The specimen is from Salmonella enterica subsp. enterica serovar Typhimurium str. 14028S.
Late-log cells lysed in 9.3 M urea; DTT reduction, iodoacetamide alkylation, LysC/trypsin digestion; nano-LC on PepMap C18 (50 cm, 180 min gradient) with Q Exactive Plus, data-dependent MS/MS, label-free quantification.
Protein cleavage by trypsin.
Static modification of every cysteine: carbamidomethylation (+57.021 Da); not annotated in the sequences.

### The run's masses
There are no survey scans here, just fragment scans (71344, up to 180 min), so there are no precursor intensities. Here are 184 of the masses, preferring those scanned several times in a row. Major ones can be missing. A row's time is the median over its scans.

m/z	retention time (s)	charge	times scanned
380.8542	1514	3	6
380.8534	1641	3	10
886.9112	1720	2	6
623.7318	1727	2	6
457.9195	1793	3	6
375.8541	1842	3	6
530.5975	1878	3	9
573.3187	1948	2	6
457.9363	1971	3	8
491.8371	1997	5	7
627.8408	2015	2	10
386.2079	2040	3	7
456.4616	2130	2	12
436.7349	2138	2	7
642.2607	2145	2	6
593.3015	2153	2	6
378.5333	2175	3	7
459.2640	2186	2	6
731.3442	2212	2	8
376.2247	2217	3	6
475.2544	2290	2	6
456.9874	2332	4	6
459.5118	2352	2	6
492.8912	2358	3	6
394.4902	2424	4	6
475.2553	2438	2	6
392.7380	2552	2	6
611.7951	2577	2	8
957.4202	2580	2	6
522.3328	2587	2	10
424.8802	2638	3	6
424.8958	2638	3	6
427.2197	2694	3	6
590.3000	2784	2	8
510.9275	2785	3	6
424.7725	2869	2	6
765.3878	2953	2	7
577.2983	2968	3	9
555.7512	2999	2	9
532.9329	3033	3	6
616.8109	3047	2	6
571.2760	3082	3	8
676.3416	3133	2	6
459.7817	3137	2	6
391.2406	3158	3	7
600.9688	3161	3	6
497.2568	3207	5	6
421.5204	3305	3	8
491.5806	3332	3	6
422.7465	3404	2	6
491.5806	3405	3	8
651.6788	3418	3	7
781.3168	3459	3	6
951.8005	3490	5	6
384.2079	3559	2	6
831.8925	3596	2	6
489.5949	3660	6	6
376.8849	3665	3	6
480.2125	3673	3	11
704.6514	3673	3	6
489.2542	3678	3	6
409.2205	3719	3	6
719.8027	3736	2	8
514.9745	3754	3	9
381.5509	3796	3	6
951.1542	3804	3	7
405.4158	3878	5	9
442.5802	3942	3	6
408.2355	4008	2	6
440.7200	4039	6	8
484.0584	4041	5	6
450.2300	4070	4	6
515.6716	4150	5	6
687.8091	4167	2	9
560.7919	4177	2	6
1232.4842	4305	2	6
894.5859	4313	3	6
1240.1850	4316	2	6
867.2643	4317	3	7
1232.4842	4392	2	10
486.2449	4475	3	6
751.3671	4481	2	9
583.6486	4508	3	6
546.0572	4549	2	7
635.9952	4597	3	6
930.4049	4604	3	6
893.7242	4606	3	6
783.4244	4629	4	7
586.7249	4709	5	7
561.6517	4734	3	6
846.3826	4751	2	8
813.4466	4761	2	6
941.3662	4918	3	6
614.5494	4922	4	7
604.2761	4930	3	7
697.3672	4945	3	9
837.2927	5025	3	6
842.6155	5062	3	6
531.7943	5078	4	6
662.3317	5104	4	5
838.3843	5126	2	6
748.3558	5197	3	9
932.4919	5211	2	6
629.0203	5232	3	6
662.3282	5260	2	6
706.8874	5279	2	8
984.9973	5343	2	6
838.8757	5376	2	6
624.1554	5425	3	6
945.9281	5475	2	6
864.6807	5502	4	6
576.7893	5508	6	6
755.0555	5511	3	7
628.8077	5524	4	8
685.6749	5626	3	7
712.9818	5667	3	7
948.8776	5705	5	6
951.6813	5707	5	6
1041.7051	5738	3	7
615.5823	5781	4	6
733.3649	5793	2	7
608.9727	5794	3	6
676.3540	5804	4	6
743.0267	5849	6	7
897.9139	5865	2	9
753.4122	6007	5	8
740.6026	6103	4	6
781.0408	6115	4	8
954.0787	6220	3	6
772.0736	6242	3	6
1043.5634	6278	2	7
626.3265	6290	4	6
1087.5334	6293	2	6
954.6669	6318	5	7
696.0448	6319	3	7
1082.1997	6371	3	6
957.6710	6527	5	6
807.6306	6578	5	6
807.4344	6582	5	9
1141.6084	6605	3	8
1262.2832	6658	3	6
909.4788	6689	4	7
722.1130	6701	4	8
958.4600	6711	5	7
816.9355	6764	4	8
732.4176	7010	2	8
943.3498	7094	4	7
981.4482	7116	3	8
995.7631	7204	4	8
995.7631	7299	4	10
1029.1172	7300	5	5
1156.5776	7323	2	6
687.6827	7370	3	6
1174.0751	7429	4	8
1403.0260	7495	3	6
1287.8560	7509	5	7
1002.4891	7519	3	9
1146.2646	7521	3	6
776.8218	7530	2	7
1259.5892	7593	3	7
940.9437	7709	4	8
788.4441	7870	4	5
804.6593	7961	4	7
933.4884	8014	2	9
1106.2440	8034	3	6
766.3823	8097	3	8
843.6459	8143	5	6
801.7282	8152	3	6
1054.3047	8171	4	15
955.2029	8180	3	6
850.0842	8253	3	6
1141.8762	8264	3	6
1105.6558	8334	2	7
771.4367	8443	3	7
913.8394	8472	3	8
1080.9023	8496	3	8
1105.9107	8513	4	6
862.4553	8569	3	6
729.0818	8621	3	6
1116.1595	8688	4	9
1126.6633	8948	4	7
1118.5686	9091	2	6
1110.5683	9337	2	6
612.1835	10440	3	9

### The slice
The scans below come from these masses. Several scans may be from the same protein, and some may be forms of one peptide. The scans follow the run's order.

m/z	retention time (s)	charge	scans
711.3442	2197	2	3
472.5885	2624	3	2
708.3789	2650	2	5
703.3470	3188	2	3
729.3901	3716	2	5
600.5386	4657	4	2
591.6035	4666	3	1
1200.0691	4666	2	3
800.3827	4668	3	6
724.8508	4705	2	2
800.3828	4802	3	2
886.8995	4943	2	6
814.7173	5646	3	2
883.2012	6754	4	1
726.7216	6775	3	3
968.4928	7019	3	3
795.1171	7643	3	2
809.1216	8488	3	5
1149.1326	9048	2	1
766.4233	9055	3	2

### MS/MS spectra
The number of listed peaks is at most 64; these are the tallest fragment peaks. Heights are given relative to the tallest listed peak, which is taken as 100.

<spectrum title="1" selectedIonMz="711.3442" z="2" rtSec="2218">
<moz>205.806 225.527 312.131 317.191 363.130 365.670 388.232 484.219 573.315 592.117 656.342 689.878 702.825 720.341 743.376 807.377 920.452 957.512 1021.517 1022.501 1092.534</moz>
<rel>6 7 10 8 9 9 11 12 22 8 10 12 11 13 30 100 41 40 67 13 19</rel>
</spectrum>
Proposed sequence: AGGGSATLSM[Oxidation]GQAAAR
Chance of being right: 99%
Source protein: Malate dehydrogenase (mdh, P25077)
Labelled peaks: 312.131 (b5-H2O); 317.191 (y3); 388.232 (y4); 484.219 (b7-H2O); 573.315 (y6); 656.342 (y7-CH4SO); 702.825 (parent-NH3^2+); 720.341 (y7); 743.376 (y8-CH4SO); 807.377 (y8); 920.452 (y9); 957.512 (y10-CH4SO); 1021.517 (y10); 1092.534 (y11)

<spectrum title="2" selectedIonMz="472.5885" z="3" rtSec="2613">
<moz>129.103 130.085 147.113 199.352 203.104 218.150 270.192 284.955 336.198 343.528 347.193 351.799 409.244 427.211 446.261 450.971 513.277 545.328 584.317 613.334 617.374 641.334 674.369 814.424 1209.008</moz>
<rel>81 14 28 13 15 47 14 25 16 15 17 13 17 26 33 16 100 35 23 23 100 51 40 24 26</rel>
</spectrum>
Proposed sequence: RIQN[Deamidated]AGTEVVEAK
Chance of being right: 85%
Not ruled out: RIQ[Deamidated]NAGTEVVEAK (15%)
Localization is not certain.
Source protein: Malate dehydrogenase (mdh, P25077)
Labelled peaks, taking the likeliest candidate: 129.103 (y1-H2O); 130.085 (y1-NH3); 147.113 (y1); 218.150 (y2); 270.192 (b2); 347.193 (y3); 427.211 (b8-H2O^2+); 446.261 (y4); 513.277 (b4); 545.328 (y5); 584.317 (b5); 641.334 (b6); 674.369 (y6); 814.424 (y8-H2O)

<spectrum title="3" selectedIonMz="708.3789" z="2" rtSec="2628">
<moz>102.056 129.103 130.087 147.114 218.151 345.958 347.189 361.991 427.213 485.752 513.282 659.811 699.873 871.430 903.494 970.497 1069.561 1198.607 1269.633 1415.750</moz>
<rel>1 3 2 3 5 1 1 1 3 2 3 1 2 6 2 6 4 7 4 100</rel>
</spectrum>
The same neutral mass as scan 2, at another charge and at about the same time. Shared peaks include scan 2's b4, y1, y2 and y3.
Proposed sequence: RIQN[Deamidated]AGTEVVEAK
Chance of being right: 85%
Not ruled out: RIQ[Deamidated]NAGTEVVEAK (15%)
Localization is not certain.
Source protein: Malate dehydrogenase (mdh, P25077)
Labelled peaks, taking the likeliest candidate: 102.056 (immonium E); 129.103 (y1-H2O); 130.087 (y1-NH3); 147.114 (y1); 218.151 (y2); 347.189 (y3); 427.213 (b8-H2O^2+); 485.752 (b9^2+); 513.282 (b4); 699.873 (parent-NH3^2+); 871.430 (b8); 903.494 (y9); 970.497 (b9); 1069.561 (b10); 1198.607 (b11); 1269.633 (b12); 1415.750 (parent)

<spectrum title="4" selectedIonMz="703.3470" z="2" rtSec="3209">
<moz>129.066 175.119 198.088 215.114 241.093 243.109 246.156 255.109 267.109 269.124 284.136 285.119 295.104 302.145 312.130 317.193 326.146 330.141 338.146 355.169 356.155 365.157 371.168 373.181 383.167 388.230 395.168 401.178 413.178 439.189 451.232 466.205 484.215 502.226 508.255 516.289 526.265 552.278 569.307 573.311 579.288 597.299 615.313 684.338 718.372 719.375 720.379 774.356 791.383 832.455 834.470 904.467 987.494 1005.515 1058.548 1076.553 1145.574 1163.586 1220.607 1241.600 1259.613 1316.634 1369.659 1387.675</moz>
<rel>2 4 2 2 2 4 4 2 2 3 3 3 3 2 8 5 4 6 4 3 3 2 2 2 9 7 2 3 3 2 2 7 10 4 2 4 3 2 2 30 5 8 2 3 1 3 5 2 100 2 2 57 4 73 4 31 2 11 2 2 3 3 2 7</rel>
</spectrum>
Relative to scan 1, this peptide measures about 15.99 Da lighter. Shared peaks include scan 1's y3, y4 and y6. Shifted by that mass: that scan's y8 to 791.383, y9 to 904.467, y10 to 1005.515, y11 to 1076.553.
Proposed sequence: AGGGSATLSMGQAAAR
Chance of being right: 99%
Source protein: Malate dehydrogenase (mdh, P25077)
Labelled peaks: 129.066 (b2); 175.119 (y1); 215.114 (a4); 243.109 (b4); 246.156 (y2); 302.145 (a5); 312.130 (b5-H2O); 317.193 (y3); 330.141 (b5); 373.181 (a6); 383.167 (b6-H2O); 388.230 (y4); 401.178 (b6); 484.215 (b7-H2O); 502.226 (b7); 516.289 (y5); 573.311 (y6); 597.299 (b8-H2O); 615.313 (b8); 684.338 (b9-H2O); 774.356 (y8-NH3); 791.383 (y8); 904.467 (y9); 1005.515 (y10); 1058.548 (y11-H2O); 1076.553 (y11); 1145.574 (y12-H2O); 1163.586 (y12); 1220.607 (y13); 1259.613 (y14-H2O); 1316.634 (y15-H2O)

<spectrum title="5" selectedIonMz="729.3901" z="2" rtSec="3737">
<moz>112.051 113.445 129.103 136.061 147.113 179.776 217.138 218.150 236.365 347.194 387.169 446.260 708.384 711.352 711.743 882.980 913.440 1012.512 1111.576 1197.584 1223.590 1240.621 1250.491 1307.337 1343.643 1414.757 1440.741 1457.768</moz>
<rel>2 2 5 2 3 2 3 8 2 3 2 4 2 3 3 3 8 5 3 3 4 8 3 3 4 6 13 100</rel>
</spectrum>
Proposed sequence: [Carbamyl]-RIQNAGTEVVEAK
Chance of being right: 30%
Source protein: Malate dehydrogenase (mdh, P25077), if the peptide is right
Labelled peaks: 129.103 (y1-H2O); 147.113 (y1); 218.150 (y2); 347.194 (y3); 446.260 (y4); 913.440 (b8); 1012.512 (b9); 1111.576 (b10); 1223.590 (b11-NH3); 1240.621 (b11); 1457.768 (parent)

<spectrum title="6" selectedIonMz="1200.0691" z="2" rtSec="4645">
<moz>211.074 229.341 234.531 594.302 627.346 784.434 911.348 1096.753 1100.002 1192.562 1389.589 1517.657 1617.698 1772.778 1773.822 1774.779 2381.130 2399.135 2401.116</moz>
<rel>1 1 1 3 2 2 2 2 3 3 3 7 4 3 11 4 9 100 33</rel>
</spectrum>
Proposed sequence: ALQGEKGVVECAYVEGDGQYAR
Chance of being right: 60%
Source protein: Malate dehydrogenase (mdh, P25077), if the peptide is right
Labelled peaks: 594.302 (y5); 627.346 (b6); 1517.657 (y13); 1772.778 (y16); 2399.135 (parent)

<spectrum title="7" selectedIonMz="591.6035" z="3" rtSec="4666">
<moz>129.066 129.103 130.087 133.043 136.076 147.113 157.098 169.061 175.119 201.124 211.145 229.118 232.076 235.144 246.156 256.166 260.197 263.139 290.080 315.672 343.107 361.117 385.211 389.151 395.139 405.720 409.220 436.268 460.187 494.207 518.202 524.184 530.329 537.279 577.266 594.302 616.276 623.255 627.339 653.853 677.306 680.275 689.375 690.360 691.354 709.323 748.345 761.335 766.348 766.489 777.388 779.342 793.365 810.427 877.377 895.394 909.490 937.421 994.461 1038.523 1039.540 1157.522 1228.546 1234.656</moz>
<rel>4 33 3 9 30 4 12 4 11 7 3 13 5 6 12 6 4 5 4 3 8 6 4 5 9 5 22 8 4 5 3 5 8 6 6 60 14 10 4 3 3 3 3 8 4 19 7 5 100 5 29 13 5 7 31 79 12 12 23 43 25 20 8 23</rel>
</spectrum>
Proposed sequence: GVVECAYVEGDGQYAR
Chance of being right: 99%
Source protein: Malate dehydrogenase (mdh, P25077)
Labelled peaks: 129.103 (a2); 133.043 (immonium C(cam)); 136.076 (immonium Y); 157.098 (b2); 175.119 (y1); 201.124 (int VE-CO); 229.118 (int VE); 232.076 (int CA); 235.144 (int YV-CO); 246.156 (y2); 256.166 (b3); 263.139 (int YV); 290.080 (int EC); 343.107 (int ECA-H2O); 361.117 (int ECA); 385.211 (b4); 389.151 (int VEC); 395.139 (int CAY); 409.220 (y3); 460.187 (int VECA); 494.207 (int CAYV); 524.184 (int ECAY); 537.279 (y4); 594.302 (y5); 616.276 (b6); 709.323 (y6); 748.345 (y7-H2O); 761.335 (b7-H2O); 766.348 (y7); 779.342 (b7); 877.377 (y8-H2O); 895.394 (y8); 994.461 (y9); 1157.522 (y10)
Probably mixed in: KGIHPNYVEITATCSCGNVIK, charge 4, m/z 591.05; its peaks: 147.113 (y1); 260.197 (y2); 436.268 (b4); 530.329 (y5); 690.360 (y6); 777.388 (y7); 810.427 (b7); 909.490 (b8); 937.421 (y8)

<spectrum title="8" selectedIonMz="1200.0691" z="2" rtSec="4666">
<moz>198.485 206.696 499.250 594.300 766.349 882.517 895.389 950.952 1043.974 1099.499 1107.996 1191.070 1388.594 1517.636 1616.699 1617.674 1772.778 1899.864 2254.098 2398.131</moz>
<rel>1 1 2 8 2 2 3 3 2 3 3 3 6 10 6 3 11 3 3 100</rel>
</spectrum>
Compared with scan 7, the neutral mass is about 626.33 Da heavier. Recurring here: scan 7's y5, y7 and y8. Shifted by that mass: scan 7's b3 to 882.517 (b9 here).
Proposed sequence: ALQGEKGVVECAYVEGDGQYAR
Chance of being right: 90%
Source protein: Malate dehydrogenase (mdh, P25077)
Labelled peaks: 499.250 (b5); 594.300 (y5); 766.349 (y7); 882.517 (b9); 895.389 (y8); 950.952 (y17^2+); 1043.974 (y19^2+); 1099.499 (y20-NH3^2+); 1107.996 (y20^2+); 1191.070 (parent-H2O^2+); 1388.594 (y12); 1517.636 (y13); 1616.699 (y14); 1772.778 (y16)

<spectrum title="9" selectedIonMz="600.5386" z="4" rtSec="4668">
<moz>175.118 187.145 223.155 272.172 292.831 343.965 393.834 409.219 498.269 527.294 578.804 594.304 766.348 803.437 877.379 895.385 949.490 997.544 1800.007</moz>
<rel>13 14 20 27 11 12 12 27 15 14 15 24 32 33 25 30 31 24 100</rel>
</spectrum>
The same neutral mass as scan 8, in a different charge state and at about the same time. The peaks in common include scan 8's y5, y7 and y8.
Proposed sequence: ALQGEKGVVECAYVEGDGQYAR
Chance of being right: 60%
Source protein: Malate dehydrogenase (mdh, P25077), if the peptide is right
Labelled peaks: 175.118 (y1); 409.219 (y3); 594.304 (y5); 766.348 (y7); 877.379 (y8-H2O); 895.385 (y8)

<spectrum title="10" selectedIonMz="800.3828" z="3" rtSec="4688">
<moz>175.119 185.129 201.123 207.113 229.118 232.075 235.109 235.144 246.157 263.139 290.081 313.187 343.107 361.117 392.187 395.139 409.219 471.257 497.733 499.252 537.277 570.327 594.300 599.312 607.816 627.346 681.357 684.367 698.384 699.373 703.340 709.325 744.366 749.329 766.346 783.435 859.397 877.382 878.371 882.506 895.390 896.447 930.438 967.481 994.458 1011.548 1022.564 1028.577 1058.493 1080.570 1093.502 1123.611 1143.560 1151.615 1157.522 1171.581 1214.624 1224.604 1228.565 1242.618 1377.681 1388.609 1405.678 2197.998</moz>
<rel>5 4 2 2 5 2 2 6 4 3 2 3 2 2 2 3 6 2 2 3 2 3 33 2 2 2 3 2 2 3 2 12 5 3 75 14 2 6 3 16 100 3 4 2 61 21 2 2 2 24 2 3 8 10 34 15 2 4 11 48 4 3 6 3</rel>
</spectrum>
Same neutral mass as scan 8, at another charge and at about the same time. Shared peaks include scan 8's b5, b9, y5, y7 and y8.
Proposed sequence: ALQGEKGVVECAYVEGDGQYAR
Chance of being right: 99%
Source protein: Malate dehydrogenase (mdh, P25077)
Labelled peaks: 175.119 (y1); 185.129 (b2); 201.123 (int VE-CO); 207.113 (int AY-CO); 229.118 (int VE); 232.075 (int CA); 235.109 (int AY); 235.144 (int YV-CO); 246.157 (y2); 263.139 (int YV); 290.081 (int EC); 313.187 (b3); 343.107 (int ECA-H2O); 361.117 (int ECA); 395.139 (int CAY); 409.219 (y3); 471.257 (a5); 497.733 (y9^2+); 499.252 (b5); 537.277 (y4); 594.300 (y5); 627.346 (b6); 684.367 (b7); 703.340 (b13^2+); 709.325 (y6); 744.366 (b14-NH3^2+); 749.329 (y7-NH3); 766.346 (y7); 783.435 (b8); 877.382 (y8-H2O); 878.371 (y8-NH3); 882.506 (b9); 895.390 (y8); 994.458 (y9); 1011.548 (b10); 1157.522 (y10); 1171.581 (b11); 1214.624 (a12); 1224.604 (b12-H2O); 1228.565 (y11); 1242.618 (b12); 1377.681 (a13); 1405.678 (b13); 2197.998 (y20-NH3)

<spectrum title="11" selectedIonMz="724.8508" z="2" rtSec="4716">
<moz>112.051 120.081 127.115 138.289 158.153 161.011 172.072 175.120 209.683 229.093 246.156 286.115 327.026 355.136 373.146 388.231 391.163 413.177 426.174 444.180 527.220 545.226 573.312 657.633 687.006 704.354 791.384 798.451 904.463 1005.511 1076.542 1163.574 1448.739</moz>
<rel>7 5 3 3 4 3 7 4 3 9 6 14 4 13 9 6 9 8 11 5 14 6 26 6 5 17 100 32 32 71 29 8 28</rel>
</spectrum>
Against scan 4, the neutral mass is about 43.01 Da heavier. The peaks in common include that scan's y2, y4, y6, y8, y9, y10, y11 and y12. Moved by the same mass: that scan's b2 to 172.072, b4 to 286.115, b5 to 373.146, b6 to 444.180, b7 to 545.226.
Proposed sequence: [Carbamyl]-AGGGSATLSMGQAAAR
Chance of being right: 85%
Source protein: Malate dehydrogenase (mdh, P25077)
Labelled peaks: 172.072 (b2); 175.120 (y1); 229.093 (b3); 246.156 (y2); 286.115 (b4); 355.136 (b5-H2O); 373.146 (b5); 388.231 (y4); 426.174 (b6-H2O); 444.180 (b6); 527.220 (b7-H2O); 545.226 (b7); 573.312 (y6); 704.354 (y7); 791.384 (y8); 904.463 (y9); 1005.511 (y10); 1076.542 (y11); 1163.574 (y12)

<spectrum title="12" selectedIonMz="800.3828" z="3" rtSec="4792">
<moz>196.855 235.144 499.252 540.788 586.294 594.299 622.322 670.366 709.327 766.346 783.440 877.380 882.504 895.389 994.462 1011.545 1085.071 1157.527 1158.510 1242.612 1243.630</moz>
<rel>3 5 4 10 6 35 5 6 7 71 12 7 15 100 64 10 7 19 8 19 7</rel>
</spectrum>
The same precursor as scan 10, but 2 min later. Shared peaks include scan 10's b10, b12, y5, y6, y7, y8, y9 and y10.
Proposed sequence: ALQGEKGVVECAYVEGDGQYAR
Chance of being right: 99%
Source protein: Malate dehydrogenase (mdh, P25077)
Labelled peaks: 499.252 (b5); 586.294 (b11^2+); 594.299 (y5); 709.327 (y6); 766.346 (y7); 783.440 (b8); 877.380 (y8-H2O); 882.504 (b9); 895.389 (y8); 994.462 (y9); 1011.545 (b10); 1157.527 (y10); 1242.612 (b12)

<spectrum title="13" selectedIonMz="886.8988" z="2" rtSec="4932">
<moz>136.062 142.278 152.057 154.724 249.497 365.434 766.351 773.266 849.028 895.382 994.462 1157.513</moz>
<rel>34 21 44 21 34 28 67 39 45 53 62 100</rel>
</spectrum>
Same neutral mass as scan 7, at another charge, but 4 min later. Recurring here: scan 7's y7, y8, y9 and y10.
Proposed sequence: GVVECAYVEGDGQYAR
Chance of being right: 90%
Source protein: Malate dehydrogenase (mdh, P25077)
Labelled peaks: 766.351 (y7); 895.382 (y8); 994.462 (y9); 1157.513 (y10)

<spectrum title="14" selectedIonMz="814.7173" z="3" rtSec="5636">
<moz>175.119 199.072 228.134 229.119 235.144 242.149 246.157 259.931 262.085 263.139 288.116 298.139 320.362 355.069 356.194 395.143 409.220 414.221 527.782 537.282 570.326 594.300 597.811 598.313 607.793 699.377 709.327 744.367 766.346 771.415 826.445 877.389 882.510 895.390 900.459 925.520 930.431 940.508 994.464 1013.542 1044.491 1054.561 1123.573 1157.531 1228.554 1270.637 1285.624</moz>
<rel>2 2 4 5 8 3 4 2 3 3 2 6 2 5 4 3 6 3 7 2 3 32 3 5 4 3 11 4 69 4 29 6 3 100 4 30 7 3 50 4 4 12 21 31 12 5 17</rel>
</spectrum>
Against scan 10, the neutral mass is about 43.00 Da heavier. Shared peaks include scan 10's y4, y5, y6, y7, y8, y9, y10 and y11. Moved by the same mass: that scan's b2 to 228.134, b3 to 356.194, b8 to 826.445, b9 to 925.520, b10 to 1054.561.
Proposed sequence: [Carbamyl]-ALQGEKGVVECAYVEGDGQYAR
Chance of being right: 85%
Source protein: Malate dehydrogenase (mdh, P25077)
Labelled peaks: 175.119 (y1); 228.134 (b2); 229.119 (int VE); 235.144 (int YV-CO); 242.149 (int LQ); 246.157 (y2); 263.139 (int YV); 356.194 (b3); 409.220 (y3); 527.782 (b10^2+); 537.282 (y4); 594.300 (y5); 607.793 (b11^2+); 709.327 (y6); 766.346 (y7); 826.445 (b8); 877.389 (y8-H2O); 895.390 (y8); 925.520 (b9); 994.464 (y9); 1054.561 (b10); 1157.531 (y10); 1228.554 (y11); 1285.624 (b12)

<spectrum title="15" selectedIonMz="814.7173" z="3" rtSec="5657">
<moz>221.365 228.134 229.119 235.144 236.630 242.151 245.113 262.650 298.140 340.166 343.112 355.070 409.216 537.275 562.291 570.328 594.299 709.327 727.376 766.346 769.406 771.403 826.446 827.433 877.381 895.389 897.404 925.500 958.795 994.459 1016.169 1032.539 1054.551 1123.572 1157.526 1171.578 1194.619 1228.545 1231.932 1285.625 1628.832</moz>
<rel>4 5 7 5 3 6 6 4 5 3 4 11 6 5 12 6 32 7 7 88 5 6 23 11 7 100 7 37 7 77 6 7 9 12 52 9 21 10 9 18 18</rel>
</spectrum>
The same precursor as scan 14 and at about the same time. Shared peaks include that scan's y4, y5, y6, y7, y8, y9, y10 and y11.
Proposed sequence: [Carbamyl]-ALQGEKGVVECAYVEGDGQYAR
Chance of being right: 85%
Source protein: Malate dehydrogenase (mdh, P25077)
Labelled peaks: 228.134 (b2); 229.119 (int VE); 242.151 (int LQ); 409.216 (y3); 537.275 (y4); 594.299 (y5); 709.327 (y6); 727.376 (b7); 766.346 (y7); 826.446 (b8); 877.381 (y8-H2O); 895.389 (y8); 925.500 (b9); 994.459 (y9); 1054.551 (b10); 1157.526 (y10); 1228.545 (y11); 1285.625 (b12)

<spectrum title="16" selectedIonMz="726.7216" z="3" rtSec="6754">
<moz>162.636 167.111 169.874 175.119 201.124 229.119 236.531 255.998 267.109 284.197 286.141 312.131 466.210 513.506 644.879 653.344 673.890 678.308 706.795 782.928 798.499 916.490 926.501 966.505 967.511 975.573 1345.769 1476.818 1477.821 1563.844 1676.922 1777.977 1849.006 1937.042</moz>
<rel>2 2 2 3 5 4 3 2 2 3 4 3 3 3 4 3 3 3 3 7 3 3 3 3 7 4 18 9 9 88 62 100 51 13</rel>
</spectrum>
Compared with scan 4, this peptide measures about 772.46 Da heavier. The peaks in common include scan 4's y1. Shifted by that mass: scan 4's y6 to 1345.769 (y13 here), y8 to 1563.844 (y15 here), y9 to 1676.922 (y16 here), y10 to 1777.977 (y17 here), y11 to 1849.006 (y18 here).
Proposed sequence: AGGGSATLSMGQAAARFGLSLVR
Chance of being right: 90%
Source protein: Malate dehydrogenase (mdh, P25077)
Labelled peaks: 175.119 (y1); 201.124 (int LS); 312.131 (b5-H2O); 644.879 (y12^2+); 916.490 (y18-NH3^2+); 1345.769 (y13); 1476.818 (y14); 1477.821 (y14 M+1); 1563.844 (y15); 1676.922 (y16); 1777.977 (y17); 1849.006 (y18)

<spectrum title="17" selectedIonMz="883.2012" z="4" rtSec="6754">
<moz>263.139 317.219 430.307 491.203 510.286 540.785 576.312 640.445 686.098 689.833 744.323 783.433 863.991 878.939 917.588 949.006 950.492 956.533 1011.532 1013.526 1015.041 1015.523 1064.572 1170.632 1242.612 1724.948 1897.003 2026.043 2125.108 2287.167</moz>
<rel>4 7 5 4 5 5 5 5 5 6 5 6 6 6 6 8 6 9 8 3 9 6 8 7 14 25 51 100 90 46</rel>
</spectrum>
Against scan 10, this peptide measures about 1130.65 Da heavier. The peaks in common include that scan's b8 and b12. Shifted by that mass: that scan's y5 to 1724.948 (y15 here), y7 to 1897.003 (y17 here), y8 to 2026.043 (y18 here), y9 to 2125.108 (y19 here).
Proposed sequence: ALQGEKGVVECAYVEGDGQYARFFSQPLLLGK
Chance of being right: 90%
Source protein: Malate dehydrogenase (mdh, P25077)
Labelled peaks: 263.139 (int YV); 317.219 (y3); 430.307 (y4); 640.445 (y6); 783.433 (b8); 878.939 (parent-NH3^4+); 949.006 (y17^2+); 1013.526 (y18^2+); 1242.612 (b12); 1724.948 (y15); 1897.003 (y17); 2026.043 (y18); 2125.108 (y19)

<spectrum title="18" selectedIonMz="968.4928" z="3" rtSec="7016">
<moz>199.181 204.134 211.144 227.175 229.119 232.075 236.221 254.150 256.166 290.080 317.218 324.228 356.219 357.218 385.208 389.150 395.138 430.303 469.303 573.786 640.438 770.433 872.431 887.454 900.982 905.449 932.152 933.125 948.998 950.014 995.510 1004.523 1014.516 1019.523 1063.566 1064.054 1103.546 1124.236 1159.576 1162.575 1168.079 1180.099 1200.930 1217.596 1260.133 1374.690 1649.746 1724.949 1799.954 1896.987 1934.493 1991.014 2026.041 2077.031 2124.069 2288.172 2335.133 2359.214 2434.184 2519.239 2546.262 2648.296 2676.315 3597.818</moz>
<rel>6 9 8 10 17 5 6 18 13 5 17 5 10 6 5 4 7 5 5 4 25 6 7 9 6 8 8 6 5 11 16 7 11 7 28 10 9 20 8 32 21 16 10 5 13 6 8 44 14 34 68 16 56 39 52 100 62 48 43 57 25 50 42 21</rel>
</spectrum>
Compared with scan 17, the neutral mass is about 626.32 Da lighter. Shared peaks include scan 17's y3, y4, y6, y15, y17, y17^2+ and y18.
Proposed sequence: GVVECAYVEGDGQYARFFSQPLLLGK
Chance of being right: 90%
Source protein: Malate dehydrogenase (mdh, P25077)
Labelled peaks: 199.181 (int LL-CO); 204.134 (y2); 211.144 (int PL); 227.175 (int LL); 229.119 (int VE); 232.075 (int CA); 256.166 (b3); 290.080 (int EC); 317.218 (y3); 324.228 (int PLL); 385.208 (b4); 389.150 (int VEC); 395.138 (int CAY); 430.303 (y4); 640.438 (y6); 770.433 (y13^2+); 948.998 (y17^2+); 1004.523 (y18-H2O^2+); 1180.099 (y21^2+); 1260.133 (y22^2+); 1724.949 (y15); 1896.987 (y17); 2026.041 (y18); 2288.172 (y20); 2359.214 (y21); 2519.239 (y22); 2648.296 (y23)

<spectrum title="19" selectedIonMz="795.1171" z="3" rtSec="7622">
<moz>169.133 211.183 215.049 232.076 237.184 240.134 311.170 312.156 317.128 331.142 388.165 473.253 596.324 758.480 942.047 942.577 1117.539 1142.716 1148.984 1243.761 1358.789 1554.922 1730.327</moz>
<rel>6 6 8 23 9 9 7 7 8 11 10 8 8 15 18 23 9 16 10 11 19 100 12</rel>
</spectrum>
Proposed sequence: ACVGIITNPVN[Deamidated]TTVAIAAEVLKK
Chance of being right: 85%
Source protein: Malate dehydrogenase (mdh, P25077)
Labelled peaks: 232.076 (b2); 311.170 (int NPV); 312.156 (int PVN[Deamidated]); 317.128 (int CVG); 331.142 (b3); 388.165 (b4); 596.324 (b6-H2O); 758.480 (y7); 942.047 (y18^2+); 1142.716 (y11); 1243.761 (y12); 1358.789 (y13); 1554.922 (y15)

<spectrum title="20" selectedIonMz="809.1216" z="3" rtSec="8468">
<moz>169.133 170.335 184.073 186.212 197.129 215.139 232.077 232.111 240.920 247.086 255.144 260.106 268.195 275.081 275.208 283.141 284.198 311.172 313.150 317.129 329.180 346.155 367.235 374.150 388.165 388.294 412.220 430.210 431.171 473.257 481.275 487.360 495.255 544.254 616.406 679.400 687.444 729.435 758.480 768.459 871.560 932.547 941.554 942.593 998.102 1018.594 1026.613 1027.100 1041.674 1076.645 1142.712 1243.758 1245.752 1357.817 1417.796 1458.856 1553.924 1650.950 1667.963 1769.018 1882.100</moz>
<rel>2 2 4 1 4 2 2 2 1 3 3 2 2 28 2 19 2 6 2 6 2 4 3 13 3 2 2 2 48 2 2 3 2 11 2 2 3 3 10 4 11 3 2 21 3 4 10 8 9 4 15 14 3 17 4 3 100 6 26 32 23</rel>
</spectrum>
Against scan 19, the neutral mass is about 42.01 Da heavier. Recurring here: that scan's y7, y11 and y12.
Proposed sequence: [Carbamyl]-ACVGIITNPVNTTVAIAAEVLKK
Chance of being right: 90%
Source protein: Malate dehydrogenase (mdh, P25077)
Labelled peaks: 169.133 (int PV-CO); 197.129 (int PV); 215.139 (int IT); 232.111 (int CV-CO); 247.086 (a2); 260.106 (int CV); 275.081 (b2); 275.208 (y2); 284.198 (int GII); 311.172 (int NPV); 313.150 (int TNP); 317.129 (int CVG); 329.180 (int ITN); 346.155 (a3); 374.150 (b3); 388.294 (y3); 412.220 (int TNPV); 430.210 (int CVGI); 431.171 (b4); 487.360 (y4); 544.254 (b5); 616.406 (y5); 679.400 (y13^2+); 687.444 (y6); 758.480 (y7); 768.459 (y15-H2O^2+); 871.560 (y8); 932.547 (y18-H2O^2+); 941.554 (y18^2+); 942.593 (y9); 998.102 (y19^2+); 1026.613 (y20^2+); 1041.674 (y10); 1142.712 (y11); 1243.758 (y12); 1357.817 (y13); 1553.924 (y15); 1650.950 (y16-NH3); 1667.963 (y16); 1769.018 (y17); 1882.100 (y18)

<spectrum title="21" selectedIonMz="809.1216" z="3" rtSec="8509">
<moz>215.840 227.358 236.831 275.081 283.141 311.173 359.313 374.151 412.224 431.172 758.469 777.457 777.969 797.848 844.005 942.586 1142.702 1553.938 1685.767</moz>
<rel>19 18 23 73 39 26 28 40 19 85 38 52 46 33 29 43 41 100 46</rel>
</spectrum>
Proposed sequence: [Carbamyl]-ACVGIITNPVNTTVAIAAEVLKK
Chance of being right: 40%
Source protein: Malate dehydrogenase (mdh, P25077), if the peptide is right
Labelled peaks: 275.081 (b2); 374.151 (b3); 431.172 (b4); 758.469 (y7); 777.457 (y15^2+); 942.586 (y9); 1142.702 (y11); 1553.938 (y15)

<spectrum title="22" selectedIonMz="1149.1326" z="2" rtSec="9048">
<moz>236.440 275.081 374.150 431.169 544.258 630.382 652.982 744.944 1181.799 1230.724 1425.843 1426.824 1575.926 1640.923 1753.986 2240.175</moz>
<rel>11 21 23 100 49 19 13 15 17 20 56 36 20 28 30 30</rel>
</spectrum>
Proposed sequence: [Carbamyl]-ACVGIITNPVNTTVAIAAEVLK
Chance of being right: 40%
Source protein: Malate dehydrogenase (mdh, P25077), if the peptide is right
Labelled peaks: 275.081 (b2); 374.150 (b3); 431.169 (b4); 544.258 (b5); 630.382 (y6); 1425.843 (y14); 1640.923 (y16); 1753.986 (y17)

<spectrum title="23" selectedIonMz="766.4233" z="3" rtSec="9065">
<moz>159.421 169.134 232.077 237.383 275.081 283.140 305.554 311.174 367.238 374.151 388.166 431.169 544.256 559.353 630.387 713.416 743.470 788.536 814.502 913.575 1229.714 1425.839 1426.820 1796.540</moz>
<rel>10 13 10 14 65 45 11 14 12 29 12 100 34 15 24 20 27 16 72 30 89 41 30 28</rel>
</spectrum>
Compared with scan 20, this peptide measures about 128.09 Da lighter. Recurring here: scan 20's b2, b3, b4 and b5. Moved by the same mass: scan 20's y6 to 559.353 (y5 here), y7 to 630.387 (y6 here), y8 to 743.470 (y7 here), y9 to 814.502 (y8 here), y10 to 913.575 (y9 here).
Proposed sequence: [Carbamyl]-ACVGIITNPVNTTVAIAAEVLK
Chance of being right: 90%
Source protein: Malate dehydrogenase (mdh, P25077)
Labelled peaks: 275.081 (b2); 311.174 (int NPV); 374.151 (b3); 431.169 (b4); 544.256 (b5); 559.353 (y5); 630.387 (y6); 713.416 (y14^2+); 743.470 (y7); 814.502 (y8); 913.575 (y9); 1229.714 (y12); 1425.839 (y14)

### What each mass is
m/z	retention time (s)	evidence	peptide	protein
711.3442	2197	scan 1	AGGGSATLSM[Oxidation]GQAAAR	mdh
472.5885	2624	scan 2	RIQN[Deamidated]AGTEVVEAK (site uncertain)	mdh
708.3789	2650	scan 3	RIQN[Deamidated]AGTEVVEAK (site uncertain)	mdh
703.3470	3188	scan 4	AGGGSATLSMGQAAAR	mdh
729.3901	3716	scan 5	[Carbamyl]-RIQNAGTEVVEAK (only a guess)	mdh, if the peptide is right
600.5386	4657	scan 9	ALQGEKGVVECAYVEGDGQYAR (uncertain)	mdh, if the peptide is right
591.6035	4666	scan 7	GVVECAYVEGDGQYAR	mdh
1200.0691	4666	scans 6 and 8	ALQGEKGVVECAYVEGDGQYAR	mdh
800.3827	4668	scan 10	ALQGEKGVVECAYVEGDGQYAR	mdh
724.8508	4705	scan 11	[Carbamyl]-AGGGSATLSMGQAAAR	mdh
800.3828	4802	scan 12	ALQGEKGVVECAYVEGDGQYAR	mdh
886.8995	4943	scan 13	GVVECAYVEGDGQYAR	mdh
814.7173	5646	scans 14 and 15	[Carbamyl]-ALQGEKGVVECAYVEGDGQYAR	mdh
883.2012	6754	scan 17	ALQGEKGVVECAYVEGDGQYARFFSQPLLLGK	mdh
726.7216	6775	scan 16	AGGGSATLSMGQAAARFGLSLVR	mdh
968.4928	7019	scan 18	GVVECAYVEGDGQYARFFSQPLLLGK	mdh
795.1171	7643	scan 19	ACVGIITNPVN[Deamidated]TTVAIAAEVLKK	mdh
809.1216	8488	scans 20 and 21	[Carbamyl]-ACVGIITNPVNTTVAIAAEVLKK	mdh
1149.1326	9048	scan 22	[Carbamyl]-ACVGIITNPVNTTVAIAAEVLK (only a guess)	mdh, if the peptide is right
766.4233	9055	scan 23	[Carbamyl]-ACVGIITNPVNTTVAIAAEVLK	mdh

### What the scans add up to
- Scans 1, 2, 3, 4, 7, 8, 10, 11, 12, 13, 14, 15, 16, 17, 18, 19, 20 and 23: 9 peptides of Malate dehydrogenase (mdh, P25077). These scans cover residues 112-134 and 205-272 of its 312 residues. Scans 5, 6, 9, 21 and 22 may belong here too.